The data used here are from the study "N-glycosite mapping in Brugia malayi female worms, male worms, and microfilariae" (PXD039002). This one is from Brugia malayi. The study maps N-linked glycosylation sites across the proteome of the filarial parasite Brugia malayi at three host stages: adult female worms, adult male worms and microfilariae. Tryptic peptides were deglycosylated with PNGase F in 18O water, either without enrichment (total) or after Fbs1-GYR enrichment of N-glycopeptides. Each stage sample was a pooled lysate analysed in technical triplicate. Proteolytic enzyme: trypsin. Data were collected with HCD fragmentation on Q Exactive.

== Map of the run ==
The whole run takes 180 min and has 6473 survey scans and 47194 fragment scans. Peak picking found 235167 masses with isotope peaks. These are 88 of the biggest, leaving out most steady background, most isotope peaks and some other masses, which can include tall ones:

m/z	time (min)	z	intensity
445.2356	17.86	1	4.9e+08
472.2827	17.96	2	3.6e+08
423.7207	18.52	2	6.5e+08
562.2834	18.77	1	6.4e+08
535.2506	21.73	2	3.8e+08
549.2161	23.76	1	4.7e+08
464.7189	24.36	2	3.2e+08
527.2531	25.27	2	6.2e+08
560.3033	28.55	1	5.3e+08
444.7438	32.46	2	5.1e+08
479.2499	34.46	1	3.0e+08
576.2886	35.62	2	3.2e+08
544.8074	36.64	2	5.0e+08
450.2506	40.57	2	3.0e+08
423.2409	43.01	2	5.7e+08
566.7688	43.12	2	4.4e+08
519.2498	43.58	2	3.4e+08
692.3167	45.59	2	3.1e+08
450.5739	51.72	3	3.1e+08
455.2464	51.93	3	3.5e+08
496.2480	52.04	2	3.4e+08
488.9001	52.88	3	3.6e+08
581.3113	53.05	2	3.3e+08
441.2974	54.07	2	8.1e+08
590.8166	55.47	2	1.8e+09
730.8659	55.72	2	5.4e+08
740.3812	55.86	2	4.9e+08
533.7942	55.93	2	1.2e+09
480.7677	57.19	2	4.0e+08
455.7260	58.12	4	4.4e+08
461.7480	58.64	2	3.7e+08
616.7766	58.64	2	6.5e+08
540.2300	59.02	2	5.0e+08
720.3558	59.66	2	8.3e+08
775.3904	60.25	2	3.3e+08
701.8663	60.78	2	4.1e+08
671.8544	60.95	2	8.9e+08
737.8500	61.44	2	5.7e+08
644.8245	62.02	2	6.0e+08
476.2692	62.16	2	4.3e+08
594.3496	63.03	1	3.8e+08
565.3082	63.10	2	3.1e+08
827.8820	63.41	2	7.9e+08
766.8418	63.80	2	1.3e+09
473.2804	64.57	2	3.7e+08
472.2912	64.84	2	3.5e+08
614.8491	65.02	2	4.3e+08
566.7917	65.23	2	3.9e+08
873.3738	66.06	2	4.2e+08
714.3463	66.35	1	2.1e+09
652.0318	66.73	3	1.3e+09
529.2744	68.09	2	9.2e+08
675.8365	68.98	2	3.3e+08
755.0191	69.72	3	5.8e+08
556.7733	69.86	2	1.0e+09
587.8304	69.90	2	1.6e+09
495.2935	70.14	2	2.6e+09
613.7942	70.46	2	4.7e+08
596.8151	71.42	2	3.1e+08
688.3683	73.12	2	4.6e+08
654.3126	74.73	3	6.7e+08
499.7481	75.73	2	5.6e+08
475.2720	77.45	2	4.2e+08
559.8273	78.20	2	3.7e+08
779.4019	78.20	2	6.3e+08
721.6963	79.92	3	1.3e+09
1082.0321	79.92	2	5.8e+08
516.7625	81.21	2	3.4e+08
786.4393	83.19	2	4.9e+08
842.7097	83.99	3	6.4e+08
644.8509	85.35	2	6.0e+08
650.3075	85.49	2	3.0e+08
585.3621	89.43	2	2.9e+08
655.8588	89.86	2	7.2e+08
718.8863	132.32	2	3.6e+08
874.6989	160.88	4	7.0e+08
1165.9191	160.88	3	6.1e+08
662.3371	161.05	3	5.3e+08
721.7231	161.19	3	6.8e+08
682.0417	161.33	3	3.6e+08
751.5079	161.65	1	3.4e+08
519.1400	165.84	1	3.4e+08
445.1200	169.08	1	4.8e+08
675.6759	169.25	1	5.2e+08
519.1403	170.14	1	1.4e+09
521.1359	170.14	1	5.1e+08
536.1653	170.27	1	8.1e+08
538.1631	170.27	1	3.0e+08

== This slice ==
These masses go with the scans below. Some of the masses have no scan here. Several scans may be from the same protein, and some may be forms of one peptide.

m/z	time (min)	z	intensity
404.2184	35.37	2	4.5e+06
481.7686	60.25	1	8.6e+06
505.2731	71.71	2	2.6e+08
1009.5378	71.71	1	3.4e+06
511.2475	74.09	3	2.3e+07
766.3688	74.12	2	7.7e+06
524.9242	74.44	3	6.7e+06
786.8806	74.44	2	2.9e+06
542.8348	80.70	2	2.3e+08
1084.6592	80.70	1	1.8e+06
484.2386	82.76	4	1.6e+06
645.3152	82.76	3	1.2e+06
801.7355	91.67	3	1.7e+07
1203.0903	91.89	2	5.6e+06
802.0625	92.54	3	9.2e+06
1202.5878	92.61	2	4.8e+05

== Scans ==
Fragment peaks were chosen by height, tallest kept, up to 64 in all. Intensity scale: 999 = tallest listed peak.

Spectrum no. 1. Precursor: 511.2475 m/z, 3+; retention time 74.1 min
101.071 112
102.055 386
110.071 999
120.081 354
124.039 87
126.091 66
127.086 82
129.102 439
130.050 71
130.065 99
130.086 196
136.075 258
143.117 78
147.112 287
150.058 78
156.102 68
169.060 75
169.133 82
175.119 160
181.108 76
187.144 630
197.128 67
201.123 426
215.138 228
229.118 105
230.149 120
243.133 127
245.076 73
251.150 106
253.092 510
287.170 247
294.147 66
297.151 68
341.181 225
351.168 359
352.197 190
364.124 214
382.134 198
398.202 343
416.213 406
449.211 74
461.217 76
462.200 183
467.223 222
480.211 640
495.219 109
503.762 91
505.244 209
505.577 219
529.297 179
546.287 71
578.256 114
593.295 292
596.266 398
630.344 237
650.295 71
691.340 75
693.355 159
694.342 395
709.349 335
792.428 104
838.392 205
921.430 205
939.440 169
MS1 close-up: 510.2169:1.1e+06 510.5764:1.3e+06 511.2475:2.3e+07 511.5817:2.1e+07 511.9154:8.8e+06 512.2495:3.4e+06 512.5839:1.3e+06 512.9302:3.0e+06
Identified fragments: 147.112 is y1 +K, 294.147 is y2 +M(ox), 351.168 is y3 +G, 480.211 is y4 +E, 593.295 is y5 +I, 297.151 is y5²⁺, 694.342 is y6 +T, 215.138 is b2 +TL, 352.197 is b3 +H, 467.223 is b4 +D, 596.266 is b5 +E, 709.349 is b6 +L, 838.392 is b7 +E, 939.440 is b8 +T, 129.102 is y1-H2O, 130.086 is y1-NH3, 230.149 is y2-CH4SO, 287.170 is y3-CH4SO, 416.213 is y4-CH4SO, 462.200 is y4-H2O, 529.297 is y5-CH4SO, 630.344 is y6-CH4SO, 650.295 is y11-H2O²⁺, 197.128 is b2-H2O, 449.211 is b4-H2O, 578.256 is b5-H2O, 691.340 is b6-H2O, 921.430 is b8-H2O, 461.217 is b8-H2O²⁺, 187.144 is a2, 505.244 is p-H2O³⁺, 243.133 is int(EL), 245.076 is int(DE), 251.150 is int(LH), 253.092 is int(HD), 364.124 is int(HDE-H2O), 382.134 is int(HDE), 495.219 is int(LHDE), 102.055 is imm E, 110.071 is imm H, 505.577 is p-H2O³⁺ iso1
Proposed peptide: TLHDELETIEGM(ox)K (0.99)
Protein: Heat shock protein 60 (bma-hsp-60, A0A0K0JMP9)

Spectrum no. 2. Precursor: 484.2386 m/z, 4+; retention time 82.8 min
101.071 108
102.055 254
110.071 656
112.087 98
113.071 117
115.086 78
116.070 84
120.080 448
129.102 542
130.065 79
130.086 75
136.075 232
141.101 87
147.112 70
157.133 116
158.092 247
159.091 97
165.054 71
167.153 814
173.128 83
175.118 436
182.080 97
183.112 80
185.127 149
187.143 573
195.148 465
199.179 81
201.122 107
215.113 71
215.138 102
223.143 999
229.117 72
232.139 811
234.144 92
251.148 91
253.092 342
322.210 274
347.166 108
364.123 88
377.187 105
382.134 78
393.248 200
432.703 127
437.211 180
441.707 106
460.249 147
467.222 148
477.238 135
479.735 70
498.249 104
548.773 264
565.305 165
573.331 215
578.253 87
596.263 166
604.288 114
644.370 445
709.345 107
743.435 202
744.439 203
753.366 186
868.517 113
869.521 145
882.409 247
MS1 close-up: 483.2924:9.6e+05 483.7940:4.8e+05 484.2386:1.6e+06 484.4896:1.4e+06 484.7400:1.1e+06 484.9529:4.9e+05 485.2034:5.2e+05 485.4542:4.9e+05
Compared with scan 1, this peptide measures about 402.20 Da heavier. Recurring here: scan 1's b2, b4, b5 and b6. Shifted by that mass, divided by the ion's charge: scan 1's y3 to 753.366 (y6 here), y4 to 882.409 (y7 here), y5²⁺ to 498.249 (y8²⁺ here).
Identified fragments: 175.118 is y1 +R, 437.211 is y3 +FD, 565.305 is y4 +K, 753.366 is y6 +GM, 377.187 is y6²⁺, 882.409 is y7 +E, 441.707 is y7²⁺, 498.249 is y8²⁺ +I, 548.773 is y9²⁺ +T, 215.138 is b2 +TL, 467.222 is b4 +HD, 596.263 is b5 +E, 709.345 is b6 +L, 158.092 is y1-NH3, 432.703 is y7-H2O²⁺, 604.288 is y10-H2O²⁺, 578.253 is b5-H2O, 187.143 is a2, 479.735 is p-H2O⁴⁺, 364.123 is int(HDE-H2O), 382.134 is int(HDE), 102.055 is imm E, 110.071 is imm H, 112.087 is imm R-NH3, 120.080 is imm F
Proposed peptide: TLHDELETIEGMKFDR (0.99)
Protein: Heat shock protein 60 (bma-hsp-60, A0A0K0JMP9)

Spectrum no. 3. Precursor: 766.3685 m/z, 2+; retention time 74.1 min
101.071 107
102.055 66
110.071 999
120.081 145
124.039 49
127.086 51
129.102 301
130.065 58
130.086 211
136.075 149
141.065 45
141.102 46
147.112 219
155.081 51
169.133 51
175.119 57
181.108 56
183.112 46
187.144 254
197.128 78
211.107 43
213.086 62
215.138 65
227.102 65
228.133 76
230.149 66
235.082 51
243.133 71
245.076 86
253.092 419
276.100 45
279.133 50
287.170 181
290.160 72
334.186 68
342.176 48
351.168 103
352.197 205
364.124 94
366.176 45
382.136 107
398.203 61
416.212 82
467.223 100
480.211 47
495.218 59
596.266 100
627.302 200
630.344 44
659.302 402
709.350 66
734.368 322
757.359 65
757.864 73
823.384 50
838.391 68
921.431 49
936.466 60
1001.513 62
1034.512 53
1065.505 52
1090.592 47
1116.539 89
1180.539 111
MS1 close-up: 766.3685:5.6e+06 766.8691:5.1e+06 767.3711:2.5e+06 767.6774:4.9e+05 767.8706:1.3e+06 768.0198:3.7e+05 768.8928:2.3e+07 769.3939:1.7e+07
Same neutral mass as scan 1, at another charge and at about the same time. Recurring here: that scan's b3, b4, b5, b6, b7, y1, y3 and y4.
Identified fragments: 147.112 is y1 +K, 351.168 is y3 +GM(ox), 480.211 is y4 +E, 823.384 is y7 +ETI, 936.466 is y8 +L, 1065.505 is y9 +E, 1180.539 is y10 +D, 659.302 is y11²⁺ +H, 215.138 is b2 +TL, 352.197 is b3 +H, 467.223 is b4 +D, 596.266 is b5 +E, 709.350 is b6 +L, 838.391 is b7 +E, 129.102 is y1-H2O, 130.086 is y1-NH3, 230.149 is y2-CH4SO, 287.170 is y3-CH4SO, 416.212 is y4-CH4SO, 630.344 is y6-CH4SO, 1001.513 is y9-CH4SO, 1116.539 is y10-CH4SO, 627.302 is y11-CH4SO²⁺, 197.128 is b2-H2O, 334.186 is b3-H2O, 921.431 is b8-H2O, 1034.512 is b9-H2O, 187.144 is a2, 734.368 is p-CH4SO²⁺, 757.359 is p-H2O²⁺, 243.133 is int(EL), 245.076 is int(DE), 253.092 is int(HD), 364.124 is int(HDE-H2O), 366.176 is int(LHD), 382.136 is int(HDE), 495.218 is int(LHDE), 102.055 is imm E, 110.071 is imm H, 757.864 is p-H2O²⁺ iso1
Proposed peptide: TLHDELETIEGM(ox)K (0.99)
Protein: Heat shock protein 60 (bma-hsp-60, A0A0K0JMP9)

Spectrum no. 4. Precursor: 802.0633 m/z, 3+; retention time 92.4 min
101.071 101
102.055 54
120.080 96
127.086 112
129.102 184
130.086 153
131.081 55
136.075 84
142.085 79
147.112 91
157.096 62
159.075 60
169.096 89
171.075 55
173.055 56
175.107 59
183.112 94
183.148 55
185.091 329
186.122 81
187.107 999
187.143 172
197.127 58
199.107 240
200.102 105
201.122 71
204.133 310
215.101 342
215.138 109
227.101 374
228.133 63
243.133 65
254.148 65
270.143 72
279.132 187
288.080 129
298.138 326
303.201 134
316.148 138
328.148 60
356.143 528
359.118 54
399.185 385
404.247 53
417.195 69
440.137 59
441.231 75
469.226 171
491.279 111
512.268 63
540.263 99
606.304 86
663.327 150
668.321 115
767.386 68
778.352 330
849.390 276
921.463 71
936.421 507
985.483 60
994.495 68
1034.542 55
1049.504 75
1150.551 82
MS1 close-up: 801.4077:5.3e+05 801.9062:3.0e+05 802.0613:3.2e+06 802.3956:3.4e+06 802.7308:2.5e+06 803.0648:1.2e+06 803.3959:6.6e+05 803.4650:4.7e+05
Identified fragments: 147.112 is y1 +K, 204.133 is y2 +G, 303.201 is y3 +V, 404.247 is y4 +T, 491.279 is y5 +S, 606.304 is y6 +D, 663.327 is y7 +G, 778.352 is y8 +N(deam), 849.390 is y9 +A, 936.421 is y10 +S, 1049.504 is y11 +I, 1150.551 is y12 +T, 994.495 is y20²⁺, 215.101 is b2 +DV, 316.148 is b3 +T, 417.195 is b4 +T, 129.102 is y1-H2O, 130.086 is y1-NH3, 186.122 is y2-H2O, 985.483 is y20-H2O²⁺, 298.138 is b3-H2O, 399.185 is b4-H2O, 187.107 is a2, 131.081 is int(SA-CO), 157.096 is int(VG), 159.075 is int(SA), 173.055 is int(N(deam)G), 183.112 is int(VT-H2O), 187.143 is int(TI-CO), 197.127 is int(TI-H2O), 199.107 is int(TP), 200.102 is int(AQ), 201.122 is int(VT), 215.138 is int(TI), 227.101 is int(PE), 228.133 is int(QV), 243.133 is int(EI), 288.080 is int(N(deam)GD), 328.148 is int(TPE), 356.143 is int(PEE), 359.118 is int(AN(deam)GD), 469.226 is int(PEEI), 540.263 is int(PEEIA), 668.321 is int(PEEIAQ), 101.071 is imm Q, 102.055 is imm E
Proposed peptide: DVTTPEEIAQVATISAN(deam)GDSTVGK (0.99)
Protein: Heat shock protein 60 (bma-hsp-60, A0A0K0JMP9)

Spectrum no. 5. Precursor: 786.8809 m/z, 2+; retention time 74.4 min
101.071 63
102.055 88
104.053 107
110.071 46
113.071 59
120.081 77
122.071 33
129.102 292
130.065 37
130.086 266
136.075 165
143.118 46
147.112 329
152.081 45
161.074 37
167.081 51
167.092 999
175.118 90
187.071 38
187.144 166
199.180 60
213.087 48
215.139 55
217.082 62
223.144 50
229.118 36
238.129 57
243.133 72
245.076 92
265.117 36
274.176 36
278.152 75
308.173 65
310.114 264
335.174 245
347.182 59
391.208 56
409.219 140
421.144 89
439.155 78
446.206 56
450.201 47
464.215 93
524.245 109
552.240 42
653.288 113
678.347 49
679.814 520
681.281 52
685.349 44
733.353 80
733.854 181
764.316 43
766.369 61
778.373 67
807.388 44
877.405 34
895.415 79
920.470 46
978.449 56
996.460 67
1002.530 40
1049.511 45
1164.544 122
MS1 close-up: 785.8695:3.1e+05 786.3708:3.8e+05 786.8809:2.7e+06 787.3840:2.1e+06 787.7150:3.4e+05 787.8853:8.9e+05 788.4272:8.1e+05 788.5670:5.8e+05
Against scan 3, this peptide measures about 41.02 Da heavier. The peaks in common include that scan's b2 and y1. Moved by the same mass, divided by the ion's charge: that scan's y11²⁺ to 679.814.
Identified fragments: 147.112 is y1 +K, 278.152 is y2 +M, 335.174 is y3 +G, 464.215 is y4 +E, 678.347 is y6 +TI, 807.388 is y7 +E, 920.470 is y8 +L, 1049.511 is y9 +E, 1164.544 is y10 +D, 679.814 is y11²⁺ +H(cam), 215.139 is b2 +TL, 409.219 is b3 +H(cam), 524.245 is b4 +D, 653.288 is b5 +E, 766.369 is b6 +L, 895.415 is b7 +E, 996.460 is b8 +T, 129.102 is y1-H2O, 130.086 is y1-NH3, 446.206 is y4-H2O, 391.208 is b3-H2O, 877.405 is b7-H2O, 978.449 is b8-H2O, 187.144 is a2, 778.373 is p-NH3²⁺, 187.071 is int(EG), 217.082 is int(DE-CO), 243.133 is int(EL), 245.076 is int(DE), 308.173 is int(LH(cam)), 310.114 is int(H(cam)D), 421.144 is int(H(cam)DE-H2O), 439.155 is int(H(cam)DE), 552.240 is int(LH(cam)DE), 102.055 is imm E, 104.053 is imm M, 110.071 is imm H
Proposed peptide: TLH(cam)DELETIEGMK (0.90)
Protein: Heat shock protein 60 (bma-hsp-60, A0A0K0JMP9)

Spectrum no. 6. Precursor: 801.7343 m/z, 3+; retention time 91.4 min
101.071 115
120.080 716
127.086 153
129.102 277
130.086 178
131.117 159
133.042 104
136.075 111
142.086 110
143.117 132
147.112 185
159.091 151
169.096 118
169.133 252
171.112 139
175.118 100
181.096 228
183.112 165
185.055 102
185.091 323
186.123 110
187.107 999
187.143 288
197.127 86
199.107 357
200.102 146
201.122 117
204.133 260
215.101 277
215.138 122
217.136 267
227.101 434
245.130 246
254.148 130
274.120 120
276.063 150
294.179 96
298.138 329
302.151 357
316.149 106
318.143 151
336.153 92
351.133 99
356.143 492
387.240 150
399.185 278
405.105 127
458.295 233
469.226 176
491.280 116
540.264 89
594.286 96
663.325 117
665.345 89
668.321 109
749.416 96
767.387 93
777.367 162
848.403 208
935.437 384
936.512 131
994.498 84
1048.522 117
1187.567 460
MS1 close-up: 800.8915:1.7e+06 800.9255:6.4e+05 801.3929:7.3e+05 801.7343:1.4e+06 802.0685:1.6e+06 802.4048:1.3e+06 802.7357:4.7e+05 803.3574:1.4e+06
Against scan 4, the neutral mass is about 0.99 Da lighter. Shared peaks include that scan's b2, b3, y1, y2, y5 and y7. Moved by the same mass: that scan's y8 to 777.367, y9 to 848.403, y10 to 935.437, y11 to 1048.522.
Identified fragments: 147.112 is y1 +K, 204.133 is y2 +G, 491.280 is y5 +STV, 663.325 is y7 +GD, 777.367 is y8 +N, 848.403 is y9 +A, 935.437 is y10 +S, 1048.522 is y11 +I, 215.101 is b2 +DV, 316.149 is b3 +T, 129.102 is y1-H2O, 130.086 is y1-NH3, 186.123 is y2-H2O, 298.138 is b3-H2O, 399.185 is b4-H2O, 187.107 is a2, 356.143 is int(PEE), 469.226 is int(PEEI), 540.264 is int(PEEIA), 668.321 is int(PEEIAQ), 101.071 is imm Q
Proposed peptide: DVTTPEEIAQVATISANGDSTVGK (0.90)
Protein: Heat shock protein 60 (bma-hsp-60, A0A0K0JMP9)

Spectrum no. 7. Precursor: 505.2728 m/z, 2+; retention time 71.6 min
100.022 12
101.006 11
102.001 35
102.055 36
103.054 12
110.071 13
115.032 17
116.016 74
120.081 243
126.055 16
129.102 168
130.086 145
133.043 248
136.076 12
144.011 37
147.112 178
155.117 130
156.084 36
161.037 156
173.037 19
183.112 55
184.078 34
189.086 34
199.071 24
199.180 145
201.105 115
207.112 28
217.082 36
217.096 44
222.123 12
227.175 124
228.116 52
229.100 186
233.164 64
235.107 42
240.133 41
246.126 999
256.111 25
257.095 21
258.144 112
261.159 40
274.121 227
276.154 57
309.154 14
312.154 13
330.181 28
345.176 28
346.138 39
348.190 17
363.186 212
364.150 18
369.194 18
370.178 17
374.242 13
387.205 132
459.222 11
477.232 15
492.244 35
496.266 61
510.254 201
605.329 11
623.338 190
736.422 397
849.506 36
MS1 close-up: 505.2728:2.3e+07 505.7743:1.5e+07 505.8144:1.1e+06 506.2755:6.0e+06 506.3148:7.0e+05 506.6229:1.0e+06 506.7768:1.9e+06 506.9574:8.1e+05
Identified fragments: 147.112 is y1 +K, 276.154 is y2 +E, 363.186 is y3 +S, 510.254 is y4 +F, 623.338 is y5 +L, 736.422 is y6 +L, 849.506 is y7 +L, 274.121 is b2 +C(cam)L, 387.205 is b3 +L, 129.102 is y1-H2O, 130.086 is y1-NH3, 258.144 is y2-H2O, 345.176 is y3-H2O, 492.244 is y4-H2O, 605.329 is y5-H2O, 256.111 is b2-H2O, 369.194 is b3-H2O, 133.043 is a1, 246.126 is a2, 496.266 is p-H2O²⁺, 189.086 is int(SE-CO), 199.071 is int(SE-H2O), 199.180 is int(LL-CO), 207.112 is int(FS-CO), 217.082 is int(SE), 217.096 is int(FS-H2O), 227.175 is int(LL), 233.164 is int(LF-CO), 235.107 is int(FS), 261.159 is int(LF), 330.181 is int(LFS-H2O), 346.138 is int(FSE-H2O), 348.190 is int(LFS), 364.150 is int(FSE), 374.242 is int(LLF), 477.232 is int(LFSE), 102.055 is imm E, 120.081 is imm F
Proposed peptide: C(cam)LLLFSEK (0.99)
Protein: Heat shock protein 60 (bma-hsp-60, A0A0K0JMP9)

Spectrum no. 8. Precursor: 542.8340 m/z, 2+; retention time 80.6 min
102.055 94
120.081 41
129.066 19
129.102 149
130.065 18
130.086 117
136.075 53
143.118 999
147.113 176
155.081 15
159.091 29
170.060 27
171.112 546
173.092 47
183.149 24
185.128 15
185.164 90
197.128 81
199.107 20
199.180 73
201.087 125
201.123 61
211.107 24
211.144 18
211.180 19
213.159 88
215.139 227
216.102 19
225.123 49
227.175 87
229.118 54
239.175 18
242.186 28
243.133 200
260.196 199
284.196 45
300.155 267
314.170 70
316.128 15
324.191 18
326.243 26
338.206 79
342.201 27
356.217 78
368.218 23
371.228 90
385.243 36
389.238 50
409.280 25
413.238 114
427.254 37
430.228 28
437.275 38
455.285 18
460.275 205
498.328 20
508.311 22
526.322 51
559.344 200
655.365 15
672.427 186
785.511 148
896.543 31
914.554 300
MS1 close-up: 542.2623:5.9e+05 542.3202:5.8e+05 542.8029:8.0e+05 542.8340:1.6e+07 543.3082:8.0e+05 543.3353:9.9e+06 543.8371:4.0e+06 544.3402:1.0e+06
Identified fragments: 147.113 is y1 +K, 260.196 is y2 +L, 389.238 is y3 +E, 460.275 is y4 +A, 559.344 is y5 +V, 672.427 is y6 +L, 785.511 is y7 +L, 914.554 is y8 +E, 171.112 is b2 +AV, 300.155 is b3 +E, 413.238 is b4 +L, 526.322 is b5 +L, 129.102 is y1-H2O, 130.086 is y1-NH3, 242.186 is y2-H2O, 371.228 is y3-H2O, 896.543 is y8-H2O, 508.311 is b5-H2O, 143.118 is a2, 385.243 is a4, 498.328 is a5, 173.092 is int(AE-CO), 185.164 is int(LV-CO), 199.180 is int(LL-CO), 201.087 is int(AE), 201.123 is int(VE-CO), 211.107 is int(VE-H2O), 213.159 is int(LV), 215.139 is int(EL-CO), 225.123 is int(EL-H2O), 227.175 is int(LL), 229.118 is int(VE), 243.133 is int(EL), 284.196 is int(LVA), 314.170 is int(AEL), 324.191 is int(VEL-H2O), 326.243 is int(LLV), 338.206 is int(ELL-H2O), 342.201 is int(VEL), 356.217 is int(ELL), 455.285 is int(VELL), 102.055 is imm E
Proposed peptide: AVELLVAELK (0.99)
Protein: Heat shock protein 60 (bma-hsp-60, A0A0K0JMP9)

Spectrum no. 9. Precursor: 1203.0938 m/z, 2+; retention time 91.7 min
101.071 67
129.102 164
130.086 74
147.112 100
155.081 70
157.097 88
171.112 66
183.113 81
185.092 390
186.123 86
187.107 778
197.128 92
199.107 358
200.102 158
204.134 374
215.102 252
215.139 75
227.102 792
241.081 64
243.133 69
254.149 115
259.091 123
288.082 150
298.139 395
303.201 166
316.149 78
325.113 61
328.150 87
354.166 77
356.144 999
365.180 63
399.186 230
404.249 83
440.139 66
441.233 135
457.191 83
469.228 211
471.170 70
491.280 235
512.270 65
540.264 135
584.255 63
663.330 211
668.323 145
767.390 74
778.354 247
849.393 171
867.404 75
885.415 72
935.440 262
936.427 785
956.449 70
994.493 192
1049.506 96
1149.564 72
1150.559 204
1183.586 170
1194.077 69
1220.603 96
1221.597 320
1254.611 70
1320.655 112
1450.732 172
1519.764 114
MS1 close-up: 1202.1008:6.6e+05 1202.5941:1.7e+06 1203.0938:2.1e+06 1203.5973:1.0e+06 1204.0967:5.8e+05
Identified fragments: 147.112 is y1 +K, 204.134 is y2 +G, 303.201 is y3 +V, 404.249 is y4 +T, 491.280 is y5 +S, 663.330 is y7 +GD, 778.354 is y8 +N(deam), 849.393 is y9 +A, 936.427 is y10 +S, 1049.506 is y11 +I, 1150.559 is y12 +T, 1221.597 is y13 +A, 1320.655 is y14 +V, 1519.764 is y16 +AQ, 994.493 is y20²⁺, 215.102 is b2 +DV, 316.149 is b3 +T, 885.415 is b8, 956.449 is b9 +A, 1183.586 is b11 +QV, 1254.611 is b12 +A, 129.102 is y1-H2O, 130.086 is y1-NH3, 186.123 is y2-H2O, 298.139 is b3-H2O, 399.186 is b4-H2O, 867.404 is b8-H2O, 1450.732 is b14-H2O, 187.107 is a2, 1194.077 is p-NH3²⁺, 157.097 is int(VG), 171.112 is int(VA), 197.128 is int(TI-H2O), 199.107 is int(TP), 200.102 is int(AQ), 215.139 is int(TI), 227.102 is int(PE), 241.081 is int(EE-H2O), 243.133 is int(EI), 259.091 is int(EE), 288.082 is int(N(deam)GD), 328.150 is int(TPE), 356.144 is int(PEE), 457.191 is int(TPEE), 469.228 is int(PEEI), 540.264 is int(PEEIA), 668.323 is int(PEEIAQ), 101.071 is imm Q
Proposed peptide: DVTTPEEIAQVATISAN(deam)GDSTVGK via the M+1 peak (0.90)
Protein: Heat shock protein 60 (bma-hsp-60, A0A0K0JMP9)

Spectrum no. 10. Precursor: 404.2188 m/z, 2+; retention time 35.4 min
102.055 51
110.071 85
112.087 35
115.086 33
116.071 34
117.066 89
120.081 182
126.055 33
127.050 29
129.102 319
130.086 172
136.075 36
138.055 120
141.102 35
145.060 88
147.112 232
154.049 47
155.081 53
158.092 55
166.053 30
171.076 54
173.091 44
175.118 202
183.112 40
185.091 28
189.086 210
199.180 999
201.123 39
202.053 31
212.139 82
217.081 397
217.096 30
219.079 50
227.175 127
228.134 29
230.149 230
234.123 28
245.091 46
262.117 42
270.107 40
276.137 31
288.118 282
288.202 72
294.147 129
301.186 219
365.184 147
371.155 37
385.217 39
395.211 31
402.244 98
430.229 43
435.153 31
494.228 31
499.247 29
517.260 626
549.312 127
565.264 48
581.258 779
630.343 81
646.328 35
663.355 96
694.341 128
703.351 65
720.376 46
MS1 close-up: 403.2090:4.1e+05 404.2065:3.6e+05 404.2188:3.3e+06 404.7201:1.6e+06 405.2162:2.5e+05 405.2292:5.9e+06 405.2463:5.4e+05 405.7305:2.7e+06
Identified fragments: 147.112 is y1 +K, 294.147 is y2 +M(ox), 365.184 is y3 +A, 494.228 is y4 +E, 581.258 is y5 +S, 694.341 is y6 +I, 227.175 is b2 +LI, 129.102 is y1-H2O, 130.086 is y1-NH3, 230.149 is y2-CH4SO, 276.137 is y2-H2O, 301.186 is y3-CH4SO, 430.229 is y4-CH4SO, 517.260 is y5-CH4SO, 630.343 is y6-CH4SO, 199.180 is a2, 395.211 is p-H2O²⁺, 270.107 is int(SEA-H2O), 288.118 is int(SEA), 435.153 is int(SEAM(ox)), 102.055 is imm E
Proposed peptide: LISEAM(ox)K (0.98)
Protein: Heat shock protein 60 (bma-hsp-60, A0A0K0JMP9)

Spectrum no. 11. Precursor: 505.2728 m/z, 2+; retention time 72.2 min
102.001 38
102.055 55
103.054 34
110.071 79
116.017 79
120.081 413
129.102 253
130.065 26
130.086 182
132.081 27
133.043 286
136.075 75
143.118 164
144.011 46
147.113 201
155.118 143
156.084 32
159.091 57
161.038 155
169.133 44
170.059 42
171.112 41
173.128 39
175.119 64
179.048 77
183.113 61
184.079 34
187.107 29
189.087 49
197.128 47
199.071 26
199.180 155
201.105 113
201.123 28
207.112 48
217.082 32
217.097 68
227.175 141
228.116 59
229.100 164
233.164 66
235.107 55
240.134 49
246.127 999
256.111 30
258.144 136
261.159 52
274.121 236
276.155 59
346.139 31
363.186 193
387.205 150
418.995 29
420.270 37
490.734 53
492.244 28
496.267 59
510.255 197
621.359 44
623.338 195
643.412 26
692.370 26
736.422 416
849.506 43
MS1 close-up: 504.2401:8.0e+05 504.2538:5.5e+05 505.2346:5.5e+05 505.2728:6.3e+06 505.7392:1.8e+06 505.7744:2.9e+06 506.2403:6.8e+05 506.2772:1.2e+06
Same precursor as scan 7. Recurring here: that scan's b3, y1, y2, y3, y4, y5, y6 and y7.
Identified fragments: 147.113 is y1 +K, 276.155 is y2 +E, 363.186 is y3 +S, 510.255 is y4 +F, 623.338 is y5 +L, 736.422 is y6 +L, 849.506 is y7 +L, 274.121 is b2 +C(cam)L, 387.205 is b3 +L, 129.102 is y1-H2O, 130.086 is y1-NH3, 258.144 is y2-H2O, 492.244 is y4-H2O, 256.111 is b2-H2O, 133.043 is a1, 246.127 is a2, 496.267 is p-H2O²⁺, 189.087 is int(SE-CO), 199.071 is int(SE-H2O), 199.180 is int(LL-CO), 207.112 is int(FS-CO), 217.082 is int(SE), 217.097 is int(FS-H2O), 227.175 is int(LL), 233.164 is int(LF-CO), 235.107 is int(FS), 261.159 is int(LF), 102.055 is imm E, 120.081 is imm F
Proposed peptide: C(cam)LLLFSEK (0.99)
Protein: Heat shock protein 60 (bma-hsp-60, A0A0K0JMP9)

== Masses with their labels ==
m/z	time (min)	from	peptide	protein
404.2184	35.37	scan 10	LISEAM(ox)K	bma-hsp-60
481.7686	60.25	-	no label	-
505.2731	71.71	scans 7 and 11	C(cam)LLLFSEK	bma-hsp-60
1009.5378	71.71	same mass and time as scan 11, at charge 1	C(cam)LLLFSEK	bma-hsp-60
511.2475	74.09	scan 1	TLHDELETIEGM(ox)K	bma-hsp-60
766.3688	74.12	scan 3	TLHDELETIEGM(ox)K	bma-hsp-60
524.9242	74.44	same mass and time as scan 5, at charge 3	TLH(cam)DELETIEGMK	bma-hsp-60
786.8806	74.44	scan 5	TLH(cam)DELETIEGMK	bma-hsp-60
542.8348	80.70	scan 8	AVELLVAELK	bma-hsp-60
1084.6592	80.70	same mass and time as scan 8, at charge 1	AVELLVAELK	bma-hsp-60
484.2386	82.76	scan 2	TLHDELETIEGMKFDR	bma-hsp-60
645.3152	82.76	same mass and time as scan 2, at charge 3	TLHDELETIEGMKFDR	bma-hsp-60
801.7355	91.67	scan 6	DVTTPEEIAQVATISANGDSTVGK	bma-hsp-60
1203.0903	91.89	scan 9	DVTTPEEIAQVATISAN(deam)GDSTVGK via the M+1 peak	bma-hsp-60
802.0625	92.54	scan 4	DVTTPEEIAQVATISAN(deam)GDSTVGK	bma-hsp-60
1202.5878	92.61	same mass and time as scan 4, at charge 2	DVTTPEEIAQVATISAN(deam)GDSTVGK	bma-hsp-60

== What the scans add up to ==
- Scans 1, 2, 3, 4, 5, 6, 7, 8, 9, 10 and 11: 6 peptides of Heat shock protein 60 (bma-hsp-60, A0A0K0JMP9). These scans cover residues 145-154, 159-189, 204-219 and 240-247 of its 574 residues.